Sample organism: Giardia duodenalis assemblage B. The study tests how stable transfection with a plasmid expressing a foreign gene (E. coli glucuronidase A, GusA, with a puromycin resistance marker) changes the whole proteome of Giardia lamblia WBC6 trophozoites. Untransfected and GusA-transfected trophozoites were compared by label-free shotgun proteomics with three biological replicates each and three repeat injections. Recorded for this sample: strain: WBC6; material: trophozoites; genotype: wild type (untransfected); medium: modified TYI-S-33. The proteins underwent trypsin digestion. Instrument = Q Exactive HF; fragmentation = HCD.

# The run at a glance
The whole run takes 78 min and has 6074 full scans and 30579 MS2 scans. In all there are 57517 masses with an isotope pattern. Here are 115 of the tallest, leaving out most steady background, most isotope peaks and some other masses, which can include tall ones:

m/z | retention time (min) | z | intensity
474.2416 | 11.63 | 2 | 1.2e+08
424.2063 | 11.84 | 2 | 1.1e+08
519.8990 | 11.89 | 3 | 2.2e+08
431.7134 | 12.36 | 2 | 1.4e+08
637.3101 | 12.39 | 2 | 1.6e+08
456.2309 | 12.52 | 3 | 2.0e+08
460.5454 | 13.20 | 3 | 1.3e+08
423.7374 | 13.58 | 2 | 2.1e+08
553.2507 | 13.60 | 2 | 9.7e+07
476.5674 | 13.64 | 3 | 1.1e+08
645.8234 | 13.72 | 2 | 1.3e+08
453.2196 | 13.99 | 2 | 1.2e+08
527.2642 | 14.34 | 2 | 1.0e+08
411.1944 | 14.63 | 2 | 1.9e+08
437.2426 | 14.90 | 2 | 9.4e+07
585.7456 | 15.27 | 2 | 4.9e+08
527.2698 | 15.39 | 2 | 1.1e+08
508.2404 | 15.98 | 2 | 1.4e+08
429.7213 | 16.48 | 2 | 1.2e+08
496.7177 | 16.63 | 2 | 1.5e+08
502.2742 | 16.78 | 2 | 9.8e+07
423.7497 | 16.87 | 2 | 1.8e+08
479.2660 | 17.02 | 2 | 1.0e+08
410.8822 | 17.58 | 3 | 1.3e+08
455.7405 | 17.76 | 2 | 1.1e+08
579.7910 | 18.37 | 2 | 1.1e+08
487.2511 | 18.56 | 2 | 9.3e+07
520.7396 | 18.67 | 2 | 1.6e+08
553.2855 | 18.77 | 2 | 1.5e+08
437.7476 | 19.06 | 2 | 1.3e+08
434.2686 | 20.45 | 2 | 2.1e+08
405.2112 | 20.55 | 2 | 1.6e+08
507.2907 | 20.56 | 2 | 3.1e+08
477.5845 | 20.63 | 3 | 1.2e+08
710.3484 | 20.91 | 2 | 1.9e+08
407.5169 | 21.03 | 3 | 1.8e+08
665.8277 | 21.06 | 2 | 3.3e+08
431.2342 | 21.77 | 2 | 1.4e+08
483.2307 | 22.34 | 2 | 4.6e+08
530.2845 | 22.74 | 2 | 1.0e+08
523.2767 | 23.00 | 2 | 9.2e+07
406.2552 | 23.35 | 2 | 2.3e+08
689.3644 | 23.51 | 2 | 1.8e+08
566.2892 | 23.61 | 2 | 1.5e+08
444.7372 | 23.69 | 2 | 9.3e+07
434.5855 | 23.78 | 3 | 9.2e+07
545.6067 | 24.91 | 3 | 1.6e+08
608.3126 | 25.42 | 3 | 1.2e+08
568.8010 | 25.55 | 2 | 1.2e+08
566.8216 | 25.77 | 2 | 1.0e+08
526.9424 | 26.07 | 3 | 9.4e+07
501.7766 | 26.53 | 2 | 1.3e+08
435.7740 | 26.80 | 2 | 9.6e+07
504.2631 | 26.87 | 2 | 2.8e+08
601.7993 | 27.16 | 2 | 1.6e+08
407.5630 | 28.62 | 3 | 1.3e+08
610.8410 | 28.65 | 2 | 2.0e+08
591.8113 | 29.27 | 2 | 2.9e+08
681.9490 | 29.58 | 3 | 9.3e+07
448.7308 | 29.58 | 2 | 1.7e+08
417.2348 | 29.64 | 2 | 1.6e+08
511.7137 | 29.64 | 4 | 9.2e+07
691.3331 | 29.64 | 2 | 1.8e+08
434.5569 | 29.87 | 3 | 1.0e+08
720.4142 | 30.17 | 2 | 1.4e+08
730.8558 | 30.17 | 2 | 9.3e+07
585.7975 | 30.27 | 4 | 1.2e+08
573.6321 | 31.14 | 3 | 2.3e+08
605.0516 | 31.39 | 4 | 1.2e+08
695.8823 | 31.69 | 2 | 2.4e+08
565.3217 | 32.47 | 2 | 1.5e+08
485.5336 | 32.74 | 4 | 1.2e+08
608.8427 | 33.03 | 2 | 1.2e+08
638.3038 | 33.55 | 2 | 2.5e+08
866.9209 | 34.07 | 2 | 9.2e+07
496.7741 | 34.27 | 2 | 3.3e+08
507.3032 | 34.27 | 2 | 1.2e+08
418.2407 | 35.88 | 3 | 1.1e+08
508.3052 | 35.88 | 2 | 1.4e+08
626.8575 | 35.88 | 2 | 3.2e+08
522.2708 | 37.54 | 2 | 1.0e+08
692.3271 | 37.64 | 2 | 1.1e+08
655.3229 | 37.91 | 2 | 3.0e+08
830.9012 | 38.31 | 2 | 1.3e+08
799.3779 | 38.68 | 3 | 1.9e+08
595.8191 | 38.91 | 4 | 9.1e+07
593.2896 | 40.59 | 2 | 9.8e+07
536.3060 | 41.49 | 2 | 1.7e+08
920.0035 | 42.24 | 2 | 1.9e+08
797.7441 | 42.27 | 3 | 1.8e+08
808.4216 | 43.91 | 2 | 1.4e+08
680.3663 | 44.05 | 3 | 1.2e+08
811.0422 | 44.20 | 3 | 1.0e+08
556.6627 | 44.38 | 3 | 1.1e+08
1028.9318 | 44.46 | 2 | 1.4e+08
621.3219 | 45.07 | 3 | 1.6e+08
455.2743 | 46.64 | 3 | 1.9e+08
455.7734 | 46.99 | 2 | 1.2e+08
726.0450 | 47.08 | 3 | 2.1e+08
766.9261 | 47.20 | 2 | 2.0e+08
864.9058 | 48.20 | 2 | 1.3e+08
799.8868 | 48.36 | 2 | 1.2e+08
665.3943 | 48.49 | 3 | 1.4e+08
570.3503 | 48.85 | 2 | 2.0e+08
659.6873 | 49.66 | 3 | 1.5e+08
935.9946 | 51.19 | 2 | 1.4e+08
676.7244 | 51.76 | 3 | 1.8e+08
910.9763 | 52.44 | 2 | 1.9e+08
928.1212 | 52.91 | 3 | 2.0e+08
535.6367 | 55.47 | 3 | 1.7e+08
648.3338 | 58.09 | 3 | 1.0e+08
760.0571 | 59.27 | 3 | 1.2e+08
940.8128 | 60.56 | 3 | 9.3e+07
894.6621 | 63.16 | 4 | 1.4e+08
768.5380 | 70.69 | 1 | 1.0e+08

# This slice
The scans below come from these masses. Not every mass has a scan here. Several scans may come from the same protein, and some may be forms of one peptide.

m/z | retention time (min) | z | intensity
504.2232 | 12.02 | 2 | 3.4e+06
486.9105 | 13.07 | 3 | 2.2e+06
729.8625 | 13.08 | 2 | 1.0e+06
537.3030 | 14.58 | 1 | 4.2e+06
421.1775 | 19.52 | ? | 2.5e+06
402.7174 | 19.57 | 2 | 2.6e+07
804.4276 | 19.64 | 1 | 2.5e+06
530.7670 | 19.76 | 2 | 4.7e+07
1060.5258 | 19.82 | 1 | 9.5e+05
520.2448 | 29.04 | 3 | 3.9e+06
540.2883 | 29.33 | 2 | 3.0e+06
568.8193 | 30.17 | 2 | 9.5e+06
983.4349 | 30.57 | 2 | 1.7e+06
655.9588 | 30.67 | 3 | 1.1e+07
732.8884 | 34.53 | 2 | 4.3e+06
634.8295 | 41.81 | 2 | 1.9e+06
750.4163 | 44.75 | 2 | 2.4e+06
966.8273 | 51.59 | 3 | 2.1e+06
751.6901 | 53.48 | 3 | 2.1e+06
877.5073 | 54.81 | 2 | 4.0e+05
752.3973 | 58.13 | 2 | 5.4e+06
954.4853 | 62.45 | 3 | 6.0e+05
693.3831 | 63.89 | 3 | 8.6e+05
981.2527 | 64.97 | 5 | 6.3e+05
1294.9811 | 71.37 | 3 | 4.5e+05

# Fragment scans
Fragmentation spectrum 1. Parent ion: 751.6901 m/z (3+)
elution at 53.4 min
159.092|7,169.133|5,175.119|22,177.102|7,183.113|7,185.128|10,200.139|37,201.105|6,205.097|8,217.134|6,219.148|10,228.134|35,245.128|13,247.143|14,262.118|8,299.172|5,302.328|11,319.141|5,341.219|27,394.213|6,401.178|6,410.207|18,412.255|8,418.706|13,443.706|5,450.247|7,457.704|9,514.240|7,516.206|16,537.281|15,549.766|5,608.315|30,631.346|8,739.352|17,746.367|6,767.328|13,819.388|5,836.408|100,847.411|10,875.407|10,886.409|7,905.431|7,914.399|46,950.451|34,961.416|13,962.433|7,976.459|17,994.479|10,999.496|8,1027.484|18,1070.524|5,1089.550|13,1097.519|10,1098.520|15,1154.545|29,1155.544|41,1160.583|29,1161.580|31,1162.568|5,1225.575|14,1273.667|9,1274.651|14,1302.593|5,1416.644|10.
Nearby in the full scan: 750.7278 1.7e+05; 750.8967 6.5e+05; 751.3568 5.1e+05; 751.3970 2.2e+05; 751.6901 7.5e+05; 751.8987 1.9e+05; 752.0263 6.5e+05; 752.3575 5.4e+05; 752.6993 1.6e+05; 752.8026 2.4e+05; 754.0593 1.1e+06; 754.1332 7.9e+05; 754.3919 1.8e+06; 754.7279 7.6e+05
Explained peaks: y(1) = 175.119; y(3) = 450.247; y(4) = 537.281; y(5) = 608.315; y(6) = 739.352; y(7) = 836.408; y(7)^2 = 418.706; y(8) = 950.451; y(9) = 1097.519; y(10) = 1154.545; y(11) = 1225.575; b(3) = 401.178; b(4) = 516.206; b(7) = 767.328; b(8) = 914.399; b(8)^2 = 457.704; b(9) = 1027.484; b(9)^2 = 514.240; b(10) = 1098.520; b(10)^2 = 549.766; b(11) = 1155.544; b(13) = 1416.644; y(7)-NH3 = 819.388; a(8) = 886.409; a(9) = 999.496; a(10) = 1070.524; GF-CO internal = 177.102; LA internal = 185.128; GF internal = 205.097; FN internal = 262.118; GFN internal = 319.141
Possible peptides:
- DERDPPGFLAGFNPMASFQR picked at isotope +1	0.99

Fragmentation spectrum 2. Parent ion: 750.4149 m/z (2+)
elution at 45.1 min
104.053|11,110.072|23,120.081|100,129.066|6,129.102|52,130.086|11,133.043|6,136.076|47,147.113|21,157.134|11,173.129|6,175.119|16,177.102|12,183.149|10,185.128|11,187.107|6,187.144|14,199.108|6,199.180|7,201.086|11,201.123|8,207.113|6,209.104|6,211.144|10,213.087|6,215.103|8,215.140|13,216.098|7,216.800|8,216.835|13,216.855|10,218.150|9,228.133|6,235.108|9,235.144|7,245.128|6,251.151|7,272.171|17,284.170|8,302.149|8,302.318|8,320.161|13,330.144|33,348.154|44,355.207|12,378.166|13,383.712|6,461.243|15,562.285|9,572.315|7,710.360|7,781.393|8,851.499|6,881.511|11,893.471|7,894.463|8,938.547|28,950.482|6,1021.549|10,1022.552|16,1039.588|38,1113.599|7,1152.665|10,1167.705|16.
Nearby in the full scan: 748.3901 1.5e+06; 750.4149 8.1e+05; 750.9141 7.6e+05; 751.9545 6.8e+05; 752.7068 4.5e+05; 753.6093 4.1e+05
Explained peaks: y(1) = 147.113; y(2) = 284.170; y(3) = 355.207; y(9) = 881.511; y(10) = 938.547; y(11) = 1039.588; y(12) = 1152.665; b(2) = 201.086; b(3) = 348.154; b(4) = 461.243; b(5) = 562.285; y(1)-H2O = 129.102; y(1)-NH3 = 130.086; y(11)-NH3 = 1022.552; b(3)-H2O = 330.144; a(3) = 320.161; TV-CO internal = 173.129; LT-CO internal = 187.144; TV internal = 201.123; SF-CO internal = 207.113; AH internal = 209.104; LT internal = 215.140; TGG internal = 216.098; SF internal = 235.108; Imm-H = 110.072; Imm-F = 120.081
Possible peptides:
- (+42.01)-ASFLTGGTVVAVAHK	0.99

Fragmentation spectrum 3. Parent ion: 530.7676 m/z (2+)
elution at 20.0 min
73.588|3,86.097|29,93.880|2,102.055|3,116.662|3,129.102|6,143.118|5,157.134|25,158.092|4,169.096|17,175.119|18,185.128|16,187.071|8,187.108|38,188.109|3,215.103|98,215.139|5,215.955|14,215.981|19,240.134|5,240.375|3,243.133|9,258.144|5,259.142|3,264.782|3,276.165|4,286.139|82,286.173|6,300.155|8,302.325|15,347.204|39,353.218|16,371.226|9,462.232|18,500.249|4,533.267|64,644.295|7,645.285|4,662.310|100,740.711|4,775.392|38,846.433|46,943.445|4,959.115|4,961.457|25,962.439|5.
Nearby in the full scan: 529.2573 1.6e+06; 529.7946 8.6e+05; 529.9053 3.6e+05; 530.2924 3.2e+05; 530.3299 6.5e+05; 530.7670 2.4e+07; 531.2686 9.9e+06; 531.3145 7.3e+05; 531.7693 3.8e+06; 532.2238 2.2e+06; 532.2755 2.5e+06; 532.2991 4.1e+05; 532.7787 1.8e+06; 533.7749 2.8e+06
Explained peaks: y(1) = 175.119; y(2) = 276.165; y(3) = 347.204; y(4) = 462.232; y(5) = 533.267; y(6) = 662.310; y(7) = 775.392; y(8) = 846.433; y(9) = 961.457; b(2) = 215.103; b(3) = 286.139; y(1)-NH3 = 158.092; y(2)-NH3 = 259.142; y(6)-H2O = 644.295; y(6)-NH3 = 645.285; y(9)-H2O = 943.445; a(2) = 187.108; a(3) = 258.144; AL-CO internal = 157.134; AL internal = 185.128; DA internal = 187.071; LE-CO internal = 215.139; LE internal = 243.133; DAL internal = 300.155; Imm-L/I = 86.097; Imm-E = 102.055; a(2)+i = 188.109
Possible peptides:
- VDALEADATR	0.95

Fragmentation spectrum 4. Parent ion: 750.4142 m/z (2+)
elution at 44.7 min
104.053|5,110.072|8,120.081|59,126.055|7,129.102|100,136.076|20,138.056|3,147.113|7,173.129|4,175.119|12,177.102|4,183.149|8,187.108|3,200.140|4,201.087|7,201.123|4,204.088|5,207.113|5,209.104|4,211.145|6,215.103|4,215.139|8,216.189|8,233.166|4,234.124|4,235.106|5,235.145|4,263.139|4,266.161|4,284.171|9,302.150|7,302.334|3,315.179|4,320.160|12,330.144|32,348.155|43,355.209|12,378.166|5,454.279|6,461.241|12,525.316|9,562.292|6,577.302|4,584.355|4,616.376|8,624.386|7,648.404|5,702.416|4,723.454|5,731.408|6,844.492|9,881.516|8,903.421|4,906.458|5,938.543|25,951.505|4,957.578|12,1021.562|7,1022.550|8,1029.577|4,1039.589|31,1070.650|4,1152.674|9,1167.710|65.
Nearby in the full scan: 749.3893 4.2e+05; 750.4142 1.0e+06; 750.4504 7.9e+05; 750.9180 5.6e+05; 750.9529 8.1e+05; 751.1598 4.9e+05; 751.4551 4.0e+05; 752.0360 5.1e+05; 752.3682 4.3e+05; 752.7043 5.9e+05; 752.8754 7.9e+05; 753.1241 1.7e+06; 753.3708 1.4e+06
The same precursor as scan 2 and at about the same time. Shared peaks include that scan's b(5), y(1), y(2), y(3), y(9), y(10), y(11) and y(12).
Explained peaks: y(1) = 147.113; y(2) = 284.171; y(3) = 355.209; y(4) = 454.279; y(5) = 525.316; y(6) = 624.386; y(7) = 723.454; y(9) = 881.516; y(10) = 938.543; y(11) = 1039.589; y(12) = 1152.674; b(2) = 201.087; b(3) = 348.155; b(4) = 461.241; b(5) = 562.292; y(1)-H2O = 129.102; y(2)-H2O = 266.161; b(3)-H2O = 330.144; a(3) = 320.160; TV-CO internal = 173.129; TV internal = 201.123; SF-CO internal = 207.113; AH internal = 209.104; LT internal = 215.139; SF internal = 235.106; Imm-H = 110.072; Imm-F = 120.081
Possible peptides:
- (+42.01)-ASFLTGGTVVAVAHK	0.99
Probable second peptide in the scan: GFKPILLDNTIIR [z=2] - y(1) = 175.119; y(5) = 616.376; y(6) = 731.408; y(7) = 844.492; y(8) = 957.578; y(10) = 1167.710

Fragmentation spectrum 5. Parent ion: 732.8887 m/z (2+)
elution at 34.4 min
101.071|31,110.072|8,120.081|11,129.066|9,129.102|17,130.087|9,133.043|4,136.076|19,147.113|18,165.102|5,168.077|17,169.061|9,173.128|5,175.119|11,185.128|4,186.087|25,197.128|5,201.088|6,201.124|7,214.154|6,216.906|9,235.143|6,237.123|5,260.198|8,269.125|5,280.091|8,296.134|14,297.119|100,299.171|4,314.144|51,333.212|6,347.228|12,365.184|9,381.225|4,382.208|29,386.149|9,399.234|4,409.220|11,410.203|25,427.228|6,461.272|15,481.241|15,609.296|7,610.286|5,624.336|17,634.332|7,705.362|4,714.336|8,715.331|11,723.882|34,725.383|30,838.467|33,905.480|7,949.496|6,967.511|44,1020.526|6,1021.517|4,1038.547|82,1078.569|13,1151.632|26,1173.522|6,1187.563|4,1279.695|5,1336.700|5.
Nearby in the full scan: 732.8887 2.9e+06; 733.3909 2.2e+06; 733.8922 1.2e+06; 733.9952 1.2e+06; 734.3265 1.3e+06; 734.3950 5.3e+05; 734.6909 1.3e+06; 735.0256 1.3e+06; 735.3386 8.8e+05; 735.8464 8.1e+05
Explained peaks: y(1) = 147.113; y(2) = 260.198; y(3) = 347.228; y(4) = 461.272; y(5) = 624.336; y(6) = 725.383; y(7) = 838.467; y(8) = 967.511; y(9) = 1038.547; y(10) = 1151.632; y(11) = 1279.695; y(12) = 1336.700; b(2) = 186.087; b(3) = 314.144; b(4) = 427.228; y(1)-H2O = 129.102; y(1)-NH3 = 130.087; y(8)-H2O = 949.496; y(9)-H2O = 1020.526; y(9)-NH3 = 1021.517; b(2)-H2O = 168.077; b(2)-NH3 = 169.061; b(3)-H2O = 296.134; b(3)-NH3 = 297.119; b(4)-H2O = 409.220; b(4)-NH3 = 410.203; b(5)-NH3 = 481.241; b(6)-H2O = 609.296; b(6)-NH3 = 610.286; b(11)-H2O = 1187.563; a(1) = 101.071; a(4) = 399.234; parent-H2O^2 = 723.882; SI-CO internal = 173.128; IA internal = 185.128; AE internal = 201.088; SI internal = 201.124; GQI internal = 299.171; Imm-Y = 136.076
Possible peptides:
- QGQIAELTYNSIK	0.99

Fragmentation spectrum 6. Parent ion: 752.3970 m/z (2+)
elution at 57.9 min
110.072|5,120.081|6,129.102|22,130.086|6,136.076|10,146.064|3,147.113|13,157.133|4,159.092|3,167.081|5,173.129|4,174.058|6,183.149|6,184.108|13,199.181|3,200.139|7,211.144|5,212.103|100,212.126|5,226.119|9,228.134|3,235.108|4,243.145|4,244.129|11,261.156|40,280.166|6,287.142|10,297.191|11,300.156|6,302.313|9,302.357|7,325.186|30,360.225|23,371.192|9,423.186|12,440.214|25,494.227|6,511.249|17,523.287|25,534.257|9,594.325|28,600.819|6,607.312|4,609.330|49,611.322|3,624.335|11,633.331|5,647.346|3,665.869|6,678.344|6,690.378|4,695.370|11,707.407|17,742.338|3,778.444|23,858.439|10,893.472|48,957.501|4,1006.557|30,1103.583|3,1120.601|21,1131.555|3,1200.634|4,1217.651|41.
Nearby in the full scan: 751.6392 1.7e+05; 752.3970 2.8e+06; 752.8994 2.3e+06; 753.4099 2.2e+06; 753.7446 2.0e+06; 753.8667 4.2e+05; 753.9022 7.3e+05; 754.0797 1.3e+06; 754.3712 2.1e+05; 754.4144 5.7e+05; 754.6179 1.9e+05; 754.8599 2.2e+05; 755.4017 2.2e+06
Explained peaks: y(1) = 147.113; y(2) = 261.156; y(3) = 360.225; y(4) = 523.287; y(5) = 594.325; y(6) = 707.407; y(7) = 778.444; y(8) = 893.472; y(9) = 1006.557; y(10) = 1120.601; y(11) = 1217.651; y(11)^2 = 609.330; y(12)^2 = 665.869; b(1) = 174.058; b(2) = 287.142; b(5) = 611.322; y(1)-H2O = 129.102; y(1)-NH3 = 130.086; y(2)-H2O = 243.145; y(2)-NH3 = 244.129; y(6)-NH3 = 690.378; y(11)-NH3 = 1200.634; y(11)-NH3^2 = 600.819; a(1) = 146.064; LP-CO internal = 183.149; PN-CO internal = 184.108; NI-CO internal = 200.139; LP internal = 211.144; PN internal = 212.103; NI internal = 228.134; AY internal = 235.108; IDA internal = 300.156; LPN internal = 325.186; DALA internal = 371.192; PNID internal = 440.214; PNIDA internal = 511.249; PNIDAL internal = 624.335; Imm-Y = 136.076
Possible peptides:
- (+42.01)-MLPNIDALAYVNK	0.99

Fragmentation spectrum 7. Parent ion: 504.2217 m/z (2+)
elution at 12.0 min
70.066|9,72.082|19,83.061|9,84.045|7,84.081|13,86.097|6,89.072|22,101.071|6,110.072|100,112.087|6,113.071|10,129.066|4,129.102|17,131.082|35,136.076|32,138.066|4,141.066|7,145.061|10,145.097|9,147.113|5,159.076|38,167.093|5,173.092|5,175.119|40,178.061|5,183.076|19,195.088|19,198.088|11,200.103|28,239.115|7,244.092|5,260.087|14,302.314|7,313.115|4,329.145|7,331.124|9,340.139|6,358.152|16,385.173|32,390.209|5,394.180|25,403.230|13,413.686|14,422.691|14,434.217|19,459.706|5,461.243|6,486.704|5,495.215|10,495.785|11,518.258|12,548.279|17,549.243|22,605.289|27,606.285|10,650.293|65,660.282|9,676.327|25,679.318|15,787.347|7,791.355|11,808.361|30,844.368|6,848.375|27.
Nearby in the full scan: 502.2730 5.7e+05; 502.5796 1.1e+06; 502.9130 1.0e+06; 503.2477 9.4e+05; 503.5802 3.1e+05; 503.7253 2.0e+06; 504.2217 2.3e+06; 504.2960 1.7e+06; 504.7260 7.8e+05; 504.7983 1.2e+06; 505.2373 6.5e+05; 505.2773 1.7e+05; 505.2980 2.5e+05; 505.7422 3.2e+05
Explained peaks: y(1) = 175.119; y(3) = 434.217; y(4) = 549.243; y(5) = 650.293; y(6) = 787.347; y(6)^2 = 394.180; y(7) = 844.368; y(7)^2 = 422.691; b(3) = 358.152; y(6)-H2O^2 = 385.173; y(7)-H2O^2 = 413.686; b(3)-H2O = 340.139; parent-H2O^2 = 495.215; GH-CO internal = 167.093; GH internal = 195.088; HT internal = 239.115; Imm-V = 72.082; Imm-H = 110.072; Imm-R-NH3 = 112.087; Imm-Y = 136.076
Possible peptides:
- YGHTDC(+57.02)VR	0.99
Probable second peptide in the scan: AQEMSASQR [z=2] - b(2) = 200.103; b(3) = 329.145; y(3) = 390.209; y(4) = 461.243; y(5) = 548.279; y(6) = 679.318; y(7) = 808.361

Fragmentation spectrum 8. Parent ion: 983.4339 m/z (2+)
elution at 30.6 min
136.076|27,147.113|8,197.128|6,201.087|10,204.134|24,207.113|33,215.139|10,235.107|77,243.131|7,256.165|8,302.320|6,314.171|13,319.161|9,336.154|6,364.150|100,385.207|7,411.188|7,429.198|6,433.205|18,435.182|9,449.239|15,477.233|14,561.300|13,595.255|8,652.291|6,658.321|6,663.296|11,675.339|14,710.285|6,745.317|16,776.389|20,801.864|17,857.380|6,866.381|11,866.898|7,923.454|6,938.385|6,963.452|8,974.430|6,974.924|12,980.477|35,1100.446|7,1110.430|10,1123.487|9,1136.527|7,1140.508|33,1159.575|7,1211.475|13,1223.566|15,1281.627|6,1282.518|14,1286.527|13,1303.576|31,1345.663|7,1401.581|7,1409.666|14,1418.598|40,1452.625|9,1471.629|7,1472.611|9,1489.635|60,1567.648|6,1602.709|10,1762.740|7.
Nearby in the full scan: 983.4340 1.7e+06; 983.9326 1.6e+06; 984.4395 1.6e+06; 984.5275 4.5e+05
Explained peaks: y(1) = 147.113; y(2) = 204.134; y(3) = 319.161; y(4) = 433.205; y(5) = 561.300; y(6) = 675.339; y(7) = 776.389; y(8) = 923.454; y(9) = 980.477; y(10) = 1140.508; y(11) = 1303.576; y(11)^2 = 652.291; y(12) = 1418.598; y(13) = 1489.635; y(13)^2 = 745.317; y(14) = 1602.709; y(14)^2 = 801.864; y(15)^2 = 866.381; b(2) = 235.107; b(3) = 364.150; b(4) = 477.233; b(6) = 663.296; b(15) = 1762.740; y(6)-NH3 = 658.321; y(9)-NH3 = 963.452; y(10)-NH3 = 1123.487; y(12)-NH3 = 1401.581; y(13)-H2O = 1471.629; y(13)-NH3 = 1472.611; y(15)-H2O^2 = 857.380; a(2) = 207.113; a(3) = 336.154; a(4) = 449.239; parent-H2O^2 = 974.430; parent-NH3^2 = 974.924; AE internal = 201.087; AEI internal = 314.171; AEIA internal = 385.207; EIAD internal = 429.198; Imm-Y = 136.076
Possible peptides:
- YAEIADYC(+57.02)GFTNKNDGK	0.99
Probable second peptide in the scan: QASLDGLATGDVEDGGSSC(+57.02)K [z=2] - y(9) = 938.385; y(11) = 1110.430; y(12) = 1211.475; y(13) = 1282.518; y(15) = 1452.625; y(16) = 1567.648

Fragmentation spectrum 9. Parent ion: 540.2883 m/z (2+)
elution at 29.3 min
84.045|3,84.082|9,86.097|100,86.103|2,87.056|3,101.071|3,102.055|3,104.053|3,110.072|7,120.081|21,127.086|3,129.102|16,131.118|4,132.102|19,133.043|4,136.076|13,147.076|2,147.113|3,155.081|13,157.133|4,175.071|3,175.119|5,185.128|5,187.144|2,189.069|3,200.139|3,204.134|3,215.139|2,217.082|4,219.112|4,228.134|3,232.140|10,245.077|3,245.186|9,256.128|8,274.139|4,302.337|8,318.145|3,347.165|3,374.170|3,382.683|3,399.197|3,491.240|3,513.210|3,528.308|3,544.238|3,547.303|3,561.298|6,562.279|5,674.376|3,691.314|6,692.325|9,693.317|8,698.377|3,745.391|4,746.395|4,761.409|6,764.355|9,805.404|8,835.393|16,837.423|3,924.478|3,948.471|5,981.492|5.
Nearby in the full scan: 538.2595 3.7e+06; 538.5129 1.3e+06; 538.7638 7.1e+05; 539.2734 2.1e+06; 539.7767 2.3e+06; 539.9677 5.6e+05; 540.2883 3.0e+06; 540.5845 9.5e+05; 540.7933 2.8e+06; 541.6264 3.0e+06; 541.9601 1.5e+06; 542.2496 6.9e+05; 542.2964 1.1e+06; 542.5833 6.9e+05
Explained peaks: -
Possible peptides: none found

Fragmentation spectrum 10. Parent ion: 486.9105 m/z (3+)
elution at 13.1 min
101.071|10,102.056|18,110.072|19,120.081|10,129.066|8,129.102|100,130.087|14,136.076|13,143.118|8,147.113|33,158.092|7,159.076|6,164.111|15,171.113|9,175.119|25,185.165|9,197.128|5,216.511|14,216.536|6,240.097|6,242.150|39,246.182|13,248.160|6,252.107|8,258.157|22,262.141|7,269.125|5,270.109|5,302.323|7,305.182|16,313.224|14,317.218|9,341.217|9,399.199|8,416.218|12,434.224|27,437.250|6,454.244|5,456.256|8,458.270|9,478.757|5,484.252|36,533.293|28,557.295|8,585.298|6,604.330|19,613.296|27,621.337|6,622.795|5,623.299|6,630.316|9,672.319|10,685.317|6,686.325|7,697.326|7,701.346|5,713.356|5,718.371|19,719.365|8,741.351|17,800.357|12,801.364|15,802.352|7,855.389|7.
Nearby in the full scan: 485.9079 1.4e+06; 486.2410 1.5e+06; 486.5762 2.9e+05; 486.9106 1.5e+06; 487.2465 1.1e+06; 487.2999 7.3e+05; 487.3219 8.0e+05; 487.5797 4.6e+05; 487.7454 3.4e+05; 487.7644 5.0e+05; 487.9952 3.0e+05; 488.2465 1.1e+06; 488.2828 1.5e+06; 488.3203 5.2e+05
Explained peaks: y(1) = 147.113; y(2) = 248.160; y(3) = 305.182; y(4) = 434.224; y(5) = 533.293; y(6) = 604.330; y(7) = 718.371; b(2) = 258.157; b(4) = 484.252; b(5) = 613.296; b(6) = 741.351; b(7) = 855.389; y(1)-H2O = 129.102; y(1)-NH3 = 130.087; y(4)-H2O = 416.218; y(7)-NH3 = 701.346; a(4) = 456.256; a(5) = 585.298; a(6) = 713.356; Imm-Q = 101.071; Imm-E = 102.056
Possible peptides:
- RTPEEQNAVEGTK	0.99

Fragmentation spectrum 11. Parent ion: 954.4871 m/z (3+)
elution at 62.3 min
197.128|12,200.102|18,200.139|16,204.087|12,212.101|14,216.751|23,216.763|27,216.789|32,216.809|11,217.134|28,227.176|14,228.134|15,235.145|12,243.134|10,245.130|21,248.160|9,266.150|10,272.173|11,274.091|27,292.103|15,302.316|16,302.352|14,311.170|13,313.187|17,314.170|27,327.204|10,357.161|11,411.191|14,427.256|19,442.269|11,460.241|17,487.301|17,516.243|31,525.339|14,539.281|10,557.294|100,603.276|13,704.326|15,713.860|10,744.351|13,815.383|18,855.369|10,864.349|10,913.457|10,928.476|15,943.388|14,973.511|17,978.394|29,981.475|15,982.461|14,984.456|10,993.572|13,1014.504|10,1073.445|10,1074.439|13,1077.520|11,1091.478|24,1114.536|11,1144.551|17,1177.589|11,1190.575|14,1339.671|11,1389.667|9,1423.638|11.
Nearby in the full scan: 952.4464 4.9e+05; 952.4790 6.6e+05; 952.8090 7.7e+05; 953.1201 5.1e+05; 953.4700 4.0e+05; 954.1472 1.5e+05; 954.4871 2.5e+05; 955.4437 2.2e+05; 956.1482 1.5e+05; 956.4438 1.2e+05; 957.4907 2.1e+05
Explained peaks: y(4) = 516.243; y(5) = 603.276; y(6) = 704.326; y(7) = 864.349; y(8) = 978.394; y(9) = 1091.478; b(8) = 973.511; y(9)-NH3 = 1074.439
Possible peptides:
- LGHLFYLEPNVLAMAVLNC(+57.02)TSPEDR picked at isotope +2	0.85

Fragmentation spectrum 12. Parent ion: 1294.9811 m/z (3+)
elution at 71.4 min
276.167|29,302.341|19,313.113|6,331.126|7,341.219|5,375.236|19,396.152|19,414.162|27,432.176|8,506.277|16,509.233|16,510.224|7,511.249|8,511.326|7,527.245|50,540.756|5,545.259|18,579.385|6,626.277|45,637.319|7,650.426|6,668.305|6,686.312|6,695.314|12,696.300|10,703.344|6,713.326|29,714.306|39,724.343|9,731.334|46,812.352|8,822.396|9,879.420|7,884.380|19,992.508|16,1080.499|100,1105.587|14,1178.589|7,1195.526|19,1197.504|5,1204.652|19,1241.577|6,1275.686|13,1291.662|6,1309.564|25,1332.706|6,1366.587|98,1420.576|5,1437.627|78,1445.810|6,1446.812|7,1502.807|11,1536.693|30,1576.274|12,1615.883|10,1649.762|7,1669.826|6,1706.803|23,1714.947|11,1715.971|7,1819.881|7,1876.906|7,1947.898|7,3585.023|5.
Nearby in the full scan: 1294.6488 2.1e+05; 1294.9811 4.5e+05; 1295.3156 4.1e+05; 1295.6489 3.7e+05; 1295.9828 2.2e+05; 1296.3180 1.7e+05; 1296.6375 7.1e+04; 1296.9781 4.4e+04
Explained peaks: y(2) = 276.167; y(3) = 375.236; y(4) = 506.277; y(5) = 637.319; y(6) = 724.343; y(7) = 884.380; y(9) = 1080.499; y(9)^2 = 540.756; y(10) = 1195.526; y(11) = 1309.564; y(12) = 1366.587; y(13) = 1437.627; y(14) = 1536.693; y(15) = 1649.762; y(16) = 1706.803; y(17) = 1819.881; y(18) = 1876.906; y(31)^2 = 1576.274; b(3) = 331.126; b(4) = 432.176; b(5) = 545.259; b(6) = 731.334; b(11) = 1241.577; b(3)-H2O = 313.113; b(4)-H2O = 414.162; b(5)-H2O = 527.245; b(6)-H2O = 713.326; b(6)-NH3 = 714.306; a(6) = 703.344; LVAG internal = 341.219; PGENL internal = 511.249; PVGILV internal = 579.385; PGENLD internal = 626.277
Possible peptides:
- DNTTLWPGENLDPVGILVAGLGLVAGNDPVC(+57.02)SMMVTR picked at isotope +1	0.98

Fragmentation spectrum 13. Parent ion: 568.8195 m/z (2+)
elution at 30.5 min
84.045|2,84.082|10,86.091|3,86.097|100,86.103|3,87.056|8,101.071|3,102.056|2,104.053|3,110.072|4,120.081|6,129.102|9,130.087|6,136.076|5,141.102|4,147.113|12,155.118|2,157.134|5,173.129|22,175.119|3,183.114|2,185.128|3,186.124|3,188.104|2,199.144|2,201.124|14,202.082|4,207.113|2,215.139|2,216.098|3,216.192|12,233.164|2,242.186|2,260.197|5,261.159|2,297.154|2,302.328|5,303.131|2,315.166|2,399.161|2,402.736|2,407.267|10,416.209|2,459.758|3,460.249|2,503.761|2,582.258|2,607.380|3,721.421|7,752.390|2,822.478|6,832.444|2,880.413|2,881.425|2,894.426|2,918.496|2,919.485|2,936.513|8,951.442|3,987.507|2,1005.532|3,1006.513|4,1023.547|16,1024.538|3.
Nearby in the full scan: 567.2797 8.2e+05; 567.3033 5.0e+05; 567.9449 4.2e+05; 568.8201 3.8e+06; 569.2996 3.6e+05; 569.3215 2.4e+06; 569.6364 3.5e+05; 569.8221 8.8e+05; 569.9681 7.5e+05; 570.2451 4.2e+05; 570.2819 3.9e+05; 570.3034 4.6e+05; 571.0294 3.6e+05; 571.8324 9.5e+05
Explained peaks: y(1) = 147.113; y(2) = 260.197; y(3) = 407.267; y(5) = 607.380; y(6) = 721.421; y(7) = 822.478; y(8) = 936.513; y(9) = 1023.547; b(2) = 201.124; b(3) = 315.166; b(4) = 416.209; y(1)-H2O = 129.102; y(1)-NH3 = 130.087; y(2)-H2O = 242.186; y(7)-H2O^2 = 402.736; y(8)-H2O = 918.496; y(8)-NH3 = 919.485; y(8)-H2O^2 = 459.758; y(8)-NH3^2 = 460.249; y(9)-H2O = 1005.532; y(9)-NH3 = 1006.513; y(9)-NH3^2 = 503.761; b(2)-H2O = 183.114; b(3)-H2O = 297.154; a(2) = 173.129; NT-CO internal = 188.104; SN internal = 202.082; NT internal = 216.098; IF-CO internal = 233.164; IF internal = 261.159; SNT internal = 303.131; Imm-K-NH3 = 84.082; Imm-L/I = 86.097; Imm-N = 87.056; Imm-F = 120.081
Possible peptides:
- ISNTNSIFIK	0.99

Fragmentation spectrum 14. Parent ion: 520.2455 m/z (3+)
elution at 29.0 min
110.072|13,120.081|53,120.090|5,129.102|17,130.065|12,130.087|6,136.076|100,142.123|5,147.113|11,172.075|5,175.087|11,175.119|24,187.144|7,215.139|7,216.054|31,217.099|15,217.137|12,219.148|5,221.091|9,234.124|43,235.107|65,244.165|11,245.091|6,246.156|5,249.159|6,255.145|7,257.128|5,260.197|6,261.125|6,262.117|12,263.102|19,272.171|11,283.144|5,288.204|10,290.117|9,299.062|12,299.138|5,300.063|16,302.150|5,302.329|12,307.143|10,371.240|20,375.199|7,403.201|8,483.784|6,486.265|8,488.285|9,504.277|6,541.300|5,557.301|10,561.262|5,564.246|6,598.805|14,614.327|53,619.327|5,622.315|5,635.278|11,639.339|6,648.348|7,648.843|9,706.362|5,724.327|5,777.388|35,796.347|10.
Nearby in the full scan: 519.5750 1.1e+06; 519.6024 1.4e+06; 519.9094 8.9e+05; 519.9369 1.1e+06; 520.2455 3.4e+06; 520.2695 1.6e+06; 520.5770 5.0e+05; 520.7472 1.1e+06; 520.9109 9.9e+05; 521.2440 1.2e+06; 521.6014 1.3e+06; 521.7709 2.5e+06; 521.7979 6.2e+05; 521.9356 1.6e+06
Explained peaks: y(1) = 175.119; y(2) = 246.156; y(3) = 375.199; y(4) = 488.285; y(5) = 619.327; y(6) = 706.362; b(5) = 561.262; b(6) = 724.327; Imm-Y = 136.076
Possible peptides:
- TRTDSYESMLEAR	0.99

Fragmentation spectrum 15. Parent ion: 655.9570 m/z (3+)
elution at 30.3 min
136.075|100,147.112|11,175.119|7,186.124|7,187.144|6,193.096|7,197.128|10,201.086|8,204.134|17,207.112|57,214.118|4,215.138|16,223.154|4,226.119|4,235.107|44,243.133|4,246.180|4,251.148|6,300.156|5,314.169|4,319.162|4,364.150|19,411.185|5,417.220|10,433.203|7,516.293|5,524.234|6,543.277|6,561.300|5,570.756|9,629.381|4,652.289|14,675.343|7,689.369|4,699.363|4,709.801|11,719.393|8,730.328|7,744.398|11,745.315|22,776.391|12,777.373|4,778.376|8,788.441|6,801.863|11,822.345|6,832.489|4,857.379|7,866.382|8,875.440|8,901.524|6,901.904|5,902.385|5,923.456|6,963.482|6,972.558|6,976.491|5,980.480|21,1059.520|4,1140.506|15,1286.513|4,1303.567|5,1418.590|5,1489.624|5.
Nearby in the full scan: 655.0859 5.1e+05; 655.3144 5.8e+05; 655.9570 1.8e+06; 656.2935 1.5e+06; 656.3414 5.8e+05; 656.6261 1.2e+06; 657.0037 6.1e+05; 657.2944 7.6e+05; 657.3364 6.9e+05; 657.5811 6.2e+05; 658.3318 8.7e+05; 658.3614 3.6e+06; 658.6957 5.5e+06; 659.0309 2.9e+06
Same neutral mass as scan 8, at another charge and at about the same time. Recurring here: scan 8's y(10), y(11), y(11)^2, y(12), y(13), y(13)^2, y(14)^2 and y(15)^2.
Explained peaks: y(1) = 147.112; y(2) = 204.134; y(3) = 319.162; y(4) = 433.203; y(5) = 561.300; y(6) = 675.343; y(7) = 776.391; y(8) = 923.456; y(9) = 980.480; y(10) = 1140.506; y(10)^2 = 570.756; y(11) = 1303.567; y(11)^2 = 652.289; y(12) = 1418.590; y(12)^2 = 709.801; y(13) = 1489.624; y(13)^2 = 745.315; y(14)^2 = 801.863; y(15)^2 = 866.382; y(16)^2 = 901.904; b(2) = 235.107; b(3) = 364.150; y(2)-H2O = 186.124; y(15)-H2O^2 = 857.379; a(2) = 207.112; AE internal = 201.086; EI-CO internal = 215.138; EI internal = 243.133; IAD internal = 300.156; AEI internal = 314.169; Imm-Y = 136.075
Possible peptides:
- YAEIADYC(+57.02)GFTNKNDGK	0.99

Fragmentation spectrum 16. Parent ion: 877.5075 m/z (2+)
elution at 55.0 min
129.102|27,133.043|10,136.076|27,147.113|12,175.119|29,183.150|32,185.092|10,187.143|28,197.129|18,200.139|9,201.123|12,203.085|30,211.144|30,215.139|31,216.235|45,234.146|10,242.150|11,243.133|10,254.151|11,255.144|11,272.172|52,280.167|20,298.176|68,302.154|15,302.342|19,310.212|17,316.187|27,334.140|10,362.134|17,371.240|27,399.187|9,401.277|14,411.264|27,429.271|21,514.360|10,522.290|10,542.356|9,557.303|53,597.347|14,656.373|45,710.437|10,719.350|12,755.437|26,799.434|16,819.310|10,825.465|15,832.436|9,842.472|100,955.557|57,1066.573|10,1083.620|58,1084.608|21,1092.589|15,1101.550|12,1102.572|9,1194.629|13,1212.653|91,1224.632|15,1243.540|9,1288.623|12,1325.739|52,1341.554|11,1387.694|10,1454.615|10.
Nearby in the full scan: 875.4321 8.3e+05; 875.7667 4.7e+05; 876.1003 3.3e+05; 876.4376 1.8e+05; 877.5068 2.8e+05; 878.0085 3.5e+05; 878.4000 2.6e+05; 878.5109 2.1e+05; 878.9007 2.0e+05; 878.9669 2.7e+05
Explained peaks: y(1) = 175.119; y(2) = 272.172; y(3) = 371.240; y(5) = 557.303; y(6) = 656.373; y(7) = 755.437; y(8) = 842.472; y(9) = 955.557; y(10) = 1083.620; y(11) = 1212.653; y(12) = 1325.739; b(2) = 215.139; b(3) = 316.187; b(4) = 429.271; b(5) = 542.356; y(2)-NH3 = 255.144; b(2)-H2O = 197.129; b(3)-H2O = 298.176; b(4)-H2O = 411.264; a(2) = 187.143; a(4) = 401.277; a(5) = 514.360; LS internal = 201.123; QL internal = 242.150; LE internal = 243.133
Possible peptides:
- LTTLLEQLSVVGEVPR	0.99

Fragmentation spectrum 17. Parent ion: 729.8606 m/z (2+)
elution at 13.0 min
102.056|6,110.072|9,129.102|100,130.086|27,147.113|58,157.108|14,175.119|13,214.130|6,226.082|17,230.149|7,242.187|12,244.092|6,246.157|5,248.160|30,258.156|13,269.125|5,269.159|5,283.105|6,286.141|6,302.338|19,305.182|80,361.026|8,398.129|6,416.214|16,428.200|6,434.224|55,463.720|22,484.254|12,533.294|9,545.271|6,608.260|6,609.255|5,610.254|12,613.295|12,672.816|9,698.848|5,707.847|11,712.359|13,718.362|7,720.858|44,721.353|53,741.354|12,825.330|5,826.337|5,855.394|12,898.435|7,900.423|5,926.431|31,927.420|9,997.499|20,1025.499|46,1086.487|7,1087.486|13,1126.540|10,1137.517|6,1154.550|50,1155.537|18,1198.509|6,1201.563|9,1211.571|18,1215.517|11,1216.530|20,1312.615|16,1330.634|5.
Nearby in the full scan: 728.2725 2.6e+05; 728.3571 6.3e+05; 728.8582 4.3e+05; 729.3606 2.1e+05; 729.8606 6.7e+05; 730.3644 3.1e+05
Same neutral mass as scan 10, in a different charge state and at about the same time. The peaks in common include that scan's b(5), b(6), b(7), y(1), y(2), y(3), y(4) and y(5).
Explained peaks: y(1) = 147.113; y(2) = 248.160; y(3) = 305.182; y(4) = 434.224; y(5) = 533.294; y(11) = 1201.563; b(2) = 258.156; b(4) = 484.254; b(5) = 613.295; b(6) = 741.354; b(7) = 855.394; b(7)^2 = 428.200; b(8) = 926.431; b(8)^2 = 463.720; b(9) = 1025.499; b(10) = 1154.550; b(11) = 1211.571; b(12) = 1312.615; y(1)-H2O = 129.102; y(1)-NH3 = 130.086; y(2)-H2O = 230.149; y(4)-H2O = 416.214; y(10)-NH3 = 1087.486; b(10)-NH3 = 1137.517; a(8) = 898.435; parent-H2O^2 = 720.858; parent-NH3^2 = 721.353; VEG internal = 286.141; Imm-E = 102.056
Possible peptides:
- RTPEEQNAVEGTK	0.99

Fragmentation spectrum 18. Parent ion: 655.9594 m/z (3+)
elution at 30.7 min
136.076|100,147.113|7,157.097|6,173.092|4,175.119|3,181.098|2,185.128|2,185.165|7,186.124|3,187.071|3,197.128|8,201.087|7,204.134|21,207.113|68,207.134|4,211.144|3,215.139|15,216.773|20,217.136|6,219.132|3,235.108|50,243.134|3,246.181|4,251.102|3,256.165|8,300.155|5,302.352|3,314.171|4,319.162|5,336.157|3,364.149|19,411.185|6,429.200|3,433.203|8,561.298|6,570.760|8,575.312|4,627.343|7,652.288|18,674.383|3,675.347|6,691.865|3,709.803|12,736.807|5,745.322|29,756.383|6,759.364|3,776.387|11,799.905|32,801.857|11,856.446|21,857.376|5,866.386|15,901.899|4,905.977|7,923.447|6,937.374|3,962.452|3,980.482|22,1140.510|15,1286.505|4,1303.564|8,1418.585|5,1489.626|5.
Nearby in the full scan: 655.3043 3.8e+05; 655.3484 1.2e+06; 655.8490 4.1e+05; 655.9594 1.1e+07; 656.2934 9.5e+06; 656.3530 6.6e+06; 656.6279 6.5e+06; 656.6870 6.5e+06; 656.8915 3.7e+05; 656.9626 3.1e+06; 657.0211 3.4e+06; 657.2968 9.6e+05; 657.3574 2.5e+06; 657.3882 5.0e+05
The same neutral mass as scan 8, at another charge and at about the same time. Shared peaks include scan 8's y(10), y(11), y(11)^2, y(12), y(13), y(13)^2, y(14)^2 and y(15)^2.
Explained peaks: y(1) = 147.113; y(2) = 204.134; y(3) = 319.162; y(4) = 433.203; y(5) = 561.298; y(6) = 675.347; y(7) = 776.387; y(8) = 923.447; y(9) = 980.482; y(10) = 1140.510; y(10)^2 = 570.760; y(11) = 1303.564; y(11)^2 = 652.288; y(12) = 1418.585; y(12)^2 = 709.803; y(13) = 1489.626; y(13)^2 = 745.322; y(14)^2 = 801.857; y(15)^2 = 866.386; y(16)^2 = 901.899; b(2) = 235.108; b(3) = 364.149; y(2)-H2O = 186.124; y(7)-NH3 = 759.364; y(9)-H2O = 962.452; y(13)-NH3^2 = 736.807; y(15)-H2O^2 = 857.376; a(2) = 207.113; a(3) = 336.157; AE-CO internal = 173.092; IA internal = 185.128; AD internal = 187.071; AE internal = 201.087; EI-CO internal = 215.139; EI internal = 243.134; IAD internal = 300.155; AEI internal = 314.171; EIAD internal = 429.200; Imm-Y = 136.076
Possible peptides:
- YAEIADYC(+57.02)GFTNKNDGK	0.99

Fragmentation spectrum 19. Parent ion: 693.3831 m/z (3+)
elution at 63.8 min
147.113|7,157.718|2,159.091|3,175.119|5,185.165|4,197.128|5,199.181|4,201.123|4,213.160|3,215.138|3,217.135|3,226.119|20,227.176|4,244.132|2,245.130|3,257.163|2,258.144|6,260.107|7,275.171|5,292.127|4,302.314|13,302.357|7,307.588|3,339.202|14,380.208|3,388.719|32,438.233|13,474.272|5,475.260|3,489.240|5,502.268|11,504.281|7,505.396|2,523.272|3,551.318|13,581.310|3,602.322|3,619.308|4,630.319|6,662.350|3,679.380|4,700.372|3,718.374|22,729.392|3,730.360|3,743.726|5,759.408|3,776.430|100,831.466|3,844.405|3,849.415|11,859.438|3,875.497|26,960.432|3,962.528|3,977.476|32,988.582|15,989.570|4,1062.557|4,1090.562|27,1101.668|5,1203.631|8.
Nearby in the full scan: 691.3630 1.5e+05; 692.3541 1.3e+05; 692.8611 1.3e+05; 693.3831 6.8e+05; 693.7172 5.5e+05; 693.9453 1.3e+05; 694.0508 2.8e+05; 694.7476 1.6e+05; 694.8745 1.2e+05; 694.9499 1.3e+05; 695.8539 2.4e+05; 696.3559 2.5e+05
Explained peaks: y(1) = 147.113; y(2) = 275.171; y(3) = 438.233; y(4) = 551.318; y(5) = 679.380; y(6) = 776.430; y(6)^2 = 388.719; y(7) = 875.497; y(8) = 988.582; y(9) = 1101.668; b(2) = 244.132; b(4) = 504.281; b(5) = 619.308; b(6) = 718.374; b(7) = 849.415; b(8) = 977.476; b(8)^2 = 489.240; b(9) = 1090.562; b(10) = 1203.631; b(10)^2 = 602.322; y(2)-H2O = 257.163; y(2)-NH3 = 258.144; y(5)-NH3 = 662.350; y(6)-NH3 = 759.408; y(6)-NH3^2 = 380.208; b(2)-H2O = 226.119; b(3)-H2O = 339.202; b(6)-H2O = 700.372; a(9) = 1062.557; LV-CO internal = 185.165; VP internal = 197.128; IL-CO internal = 199.181; LV internal = 213.160; IL internal = 227.176; MQ internal = 260.107; YQ internal = 292.127; PQLY internal = 502.268
Possible peptides:
- DKLFDVMQILVPQLYQK	0.99

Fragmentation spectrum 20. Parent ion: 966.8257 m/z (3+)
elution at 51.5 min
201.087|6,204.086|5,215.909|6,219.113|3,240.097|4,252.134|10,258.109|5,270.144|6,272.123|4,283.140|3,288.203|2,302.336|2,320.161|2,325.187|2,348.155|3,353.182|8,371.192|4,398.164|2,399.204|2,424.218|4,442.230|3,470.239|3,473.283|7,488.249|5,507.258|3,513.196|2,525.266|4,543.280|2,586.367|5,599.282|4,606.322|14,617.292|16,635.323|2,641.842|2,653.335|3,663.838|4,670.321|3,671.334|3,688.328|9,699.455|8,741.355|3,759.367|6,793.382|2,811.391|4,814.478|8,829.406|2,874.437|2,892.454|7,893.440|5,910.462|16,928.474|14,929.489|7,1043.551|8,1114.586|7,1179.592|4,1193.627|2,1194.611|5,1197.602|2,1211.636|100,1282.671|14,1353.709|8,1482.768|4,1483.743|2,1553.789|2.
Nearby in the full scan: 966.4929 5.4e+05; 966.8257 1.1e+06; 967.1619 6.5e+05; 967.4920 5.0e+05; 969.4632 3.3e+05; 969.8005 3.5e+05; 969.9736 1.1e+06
Explained peaks: y(2) = 288.203; y(4) = 473.283; y(5) = 586.367; y(6) = 699.455; y(7) = 814.478; y(9) = 1043.551; y(10) = 1114.586; y(11) = 1211.636; y(11)^2 = 606.322; y(12) = 1282.671; y(12)^2 = 641.842; y(13) = 1353.709; y(14) = 1482.768; y(15) = 1553.789; b(2) = 258.109; b(3) = 371.192; b(4) = 442.230; b(5) = 543.280; b(6) = 671.334; b(8) = 829.406; b(9) = 928.474; b(12) = 1197.602; y(11)-H2O = 1193.627; y(11)-NH3 = 1194.611; y(17)-H2O^2 = 892.454; b(2)-H2O = 240.097; b(3)-H2O = 353.182; b(4)-H2O = 424.218; b(5)-H2O = 525.266; b(8)-H2O = 811.391; b(9)-H2O = 910.462; b(12)-H2O = 1179.592; AE internal = 201.087; FA internal = 219.113; PAT-H2O internal = 252.134; PAT internal = 270.144; AEA internal = 272.123; PAN internal = 283.140; ATF internal = 320.161; FAE internal = 348.155; PAND internal = 398.164; PATFA internal = 488.249; PANDD internal = 513.196; PATFAE internal = 617.292
Possible peptides:
- EQLATQGTVPATFAEAAPANDDLINALR picked at isotope +1	0.99

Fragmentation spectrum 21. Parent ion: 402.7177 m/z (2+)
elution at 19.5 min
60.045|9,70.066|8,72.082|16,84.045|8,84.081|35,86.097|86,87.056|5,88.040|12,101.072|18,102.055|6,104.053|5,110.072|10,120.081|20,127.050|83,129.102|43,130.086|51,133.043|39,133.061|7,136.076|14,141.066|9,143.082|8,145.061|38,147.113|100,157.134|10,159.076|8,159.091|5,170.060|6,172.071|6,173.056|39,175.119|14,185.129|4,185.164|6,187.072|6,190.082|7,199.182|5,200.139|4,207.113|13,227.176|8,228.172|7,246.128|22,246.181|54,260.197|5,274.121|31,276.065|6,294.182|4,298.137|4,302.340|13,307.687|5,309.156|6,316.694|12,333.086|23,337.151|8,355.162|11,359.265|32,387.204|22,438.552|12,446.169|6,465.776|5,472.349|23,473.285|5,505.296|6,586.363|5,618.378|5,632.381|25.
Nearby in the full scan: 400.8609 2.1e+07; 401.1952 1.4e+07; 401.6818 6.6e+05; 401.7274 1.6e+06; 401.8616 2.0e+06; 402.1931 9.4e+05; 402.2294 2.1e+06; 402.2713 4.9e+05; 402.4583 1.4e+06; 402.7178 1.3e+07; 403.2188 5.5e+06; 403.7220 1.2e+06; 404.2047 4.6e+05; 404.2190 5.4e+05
Explained peaks: y(1) = 147.113; y(2) = 246.181; y(3) = 359.265; y(4) = 472.349; y(5) = 632.381; y(5)^2 = 316.694; b(2) = 173.056; b(3) = 333.086; b(4) = 446.169; y(1)-H2O = 129.102; y(1)-NH3 = 130.086; y(2)-H2O = 228.172; a(2) = 145.061; II-CO internal = 199.182; II internal = 227.176; C(+57.02)I-CO internal = 246.128; C(+57.02)I internal = 274.121; DC(+57.02) internal = 276.065; C(+57.02)II internal = 387.204; Imm-V = 72.082; Imm-K-NH3 = 84.081; Imm-L/I = 86.097; Imm-D = 88.040; Imm-C(cam) = 133.043
Possible peptides:
- GDC(+57.02)IIVK	0.99

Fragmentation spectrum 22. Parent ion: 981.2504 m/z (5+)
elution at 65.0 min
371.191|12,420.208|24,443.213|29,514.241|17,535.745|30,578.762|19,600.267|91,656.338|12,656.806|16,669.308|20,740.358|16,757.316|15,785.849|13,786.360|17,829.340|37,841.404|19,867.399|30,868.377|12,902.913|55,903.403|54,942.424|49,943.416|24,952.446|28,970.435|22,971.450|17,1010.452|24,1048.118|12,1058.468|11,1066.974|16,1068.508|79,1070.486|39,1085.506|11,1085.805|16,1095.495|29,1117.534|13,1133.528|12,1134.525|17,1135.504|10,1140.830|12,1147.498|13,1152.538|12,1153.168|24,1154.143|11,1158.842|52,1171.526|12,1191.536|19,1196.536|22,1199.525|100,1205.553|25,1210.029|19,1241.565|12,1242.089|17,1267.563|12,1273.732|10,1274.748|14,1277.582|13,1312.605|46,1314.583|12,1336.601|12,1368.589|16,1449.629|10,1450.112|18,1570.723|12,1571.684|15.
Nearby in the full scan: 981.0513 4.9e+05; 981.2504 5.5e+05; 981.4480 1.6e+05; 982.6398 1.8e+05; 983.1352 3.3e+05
Explained peaks: -
Possible peptides: no reliable match

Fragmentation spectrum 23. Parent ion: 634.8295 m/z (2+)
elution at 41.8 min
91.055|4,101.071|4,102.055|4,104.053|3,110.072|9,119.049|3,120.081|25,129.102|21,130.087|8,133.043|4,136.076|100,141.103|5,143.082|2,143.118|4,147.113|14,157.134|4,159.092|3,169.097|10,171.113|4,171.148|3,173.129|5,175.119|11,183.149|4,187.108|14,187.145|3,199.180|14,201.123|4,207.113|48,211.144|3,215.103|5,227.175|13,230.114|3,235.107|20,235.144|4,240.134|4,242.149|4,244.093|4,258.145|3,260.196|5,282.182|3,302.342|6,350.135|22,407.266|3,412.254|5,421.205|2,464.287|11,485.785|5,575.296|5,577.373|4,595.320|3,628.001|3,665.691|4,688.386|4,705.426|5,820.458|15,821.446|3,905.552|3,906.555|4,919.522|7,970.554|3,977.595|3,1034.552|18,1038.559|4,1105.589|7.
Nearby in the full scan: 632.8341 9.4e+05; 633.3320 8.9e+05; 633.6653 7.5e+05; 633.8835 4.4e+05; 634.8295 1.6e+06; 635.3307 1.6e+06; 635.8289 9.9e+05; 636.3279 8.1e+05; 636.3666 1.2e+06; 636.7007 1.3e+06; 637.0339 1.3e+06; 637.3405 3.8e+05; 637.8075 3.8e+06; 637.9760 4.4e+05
Explained peaks: y(1) = 147.113; y(2) = 260.196; y(3) = 407.266; y(4) = 464.287; y(5) = 577.373; y(6) = 705.426; y(7) = 820.458; y(8) = 919.522; y(9) = 1034.552; y(10) = 1105.589; b(2) = 235.107; b(3) = 350.135; y(1)-H2O = 129.102; y(1)-NH3 = 130.087; a(2) = 207.113; LG-CO internal = 143.118; LG internal = 171.113; DV-CO internal = 187.108; DV internal = 215.103; QL internal = 242.149; DQ internal = 244.093; Imm-Q = 101.071; Imm-F = 120.081; Imm-Y = 136.076
Possible peptides:
- YADVDQLGFLK	0.99

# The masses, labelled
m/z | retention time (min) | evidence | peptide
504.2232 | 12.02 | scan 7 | YGHTDC(+57.02)VR
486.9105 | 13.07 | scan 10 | RTPEEQNAVEGTK
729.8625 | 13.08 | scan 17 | RTPEEQNAVEGTK
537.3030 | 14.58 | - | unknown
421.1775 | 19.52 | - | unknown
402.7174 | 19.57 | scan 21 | GDC(+57.02)IIVK
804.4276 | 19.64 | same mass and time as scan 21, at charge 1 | GDC(+57.02)IIVK
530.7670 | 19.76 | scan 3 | VDALEADATR
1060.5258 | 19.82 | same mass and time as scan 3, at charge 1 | VDALEADATR
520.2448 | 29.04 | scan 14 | TRTDSYESMLEAR
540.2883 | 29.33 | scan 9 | unknown
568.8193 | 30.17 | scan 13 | ISNTNSIFIK
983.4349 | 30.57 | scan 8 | YAEIADYC(+57.02)GFTNKNDGK
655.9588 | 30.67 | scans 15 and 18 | YAEIADYC(+57.02)GFTNKNDGK
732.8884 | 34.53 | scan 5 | QGQIAELTYNSIK
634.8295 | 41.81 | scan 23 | YADVDQLGFLK
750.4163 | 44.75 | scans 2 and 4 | (+42.01)-ASFLTGGTVVAVAHK
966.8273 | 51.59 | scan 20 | EQLATQGTVPATFAEAAPANDDLINALR picked at isotope +1
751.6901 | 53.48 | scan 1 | DERDPPGFLAGFNPMASFQR picked at isotope +1
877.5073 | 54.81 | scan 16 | LTTLLEQLSVVGEVPR
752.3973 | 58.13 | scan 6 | (+42.01)-MLPNIDALAYVNK
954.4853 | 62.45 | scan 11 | LGHLFYLEPNVLAMAVLNC(+57.02)TSPEDR picked at isotope +2
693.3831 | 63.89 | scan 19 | DKLFDVMQILVPQLYQK
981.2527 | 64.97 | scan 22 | unknown
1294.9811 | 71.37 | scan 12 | DNTTLWPGENLDPVGILVAGLGLVAGNDPVC(+57.02)SMMVTR picked at isotope +1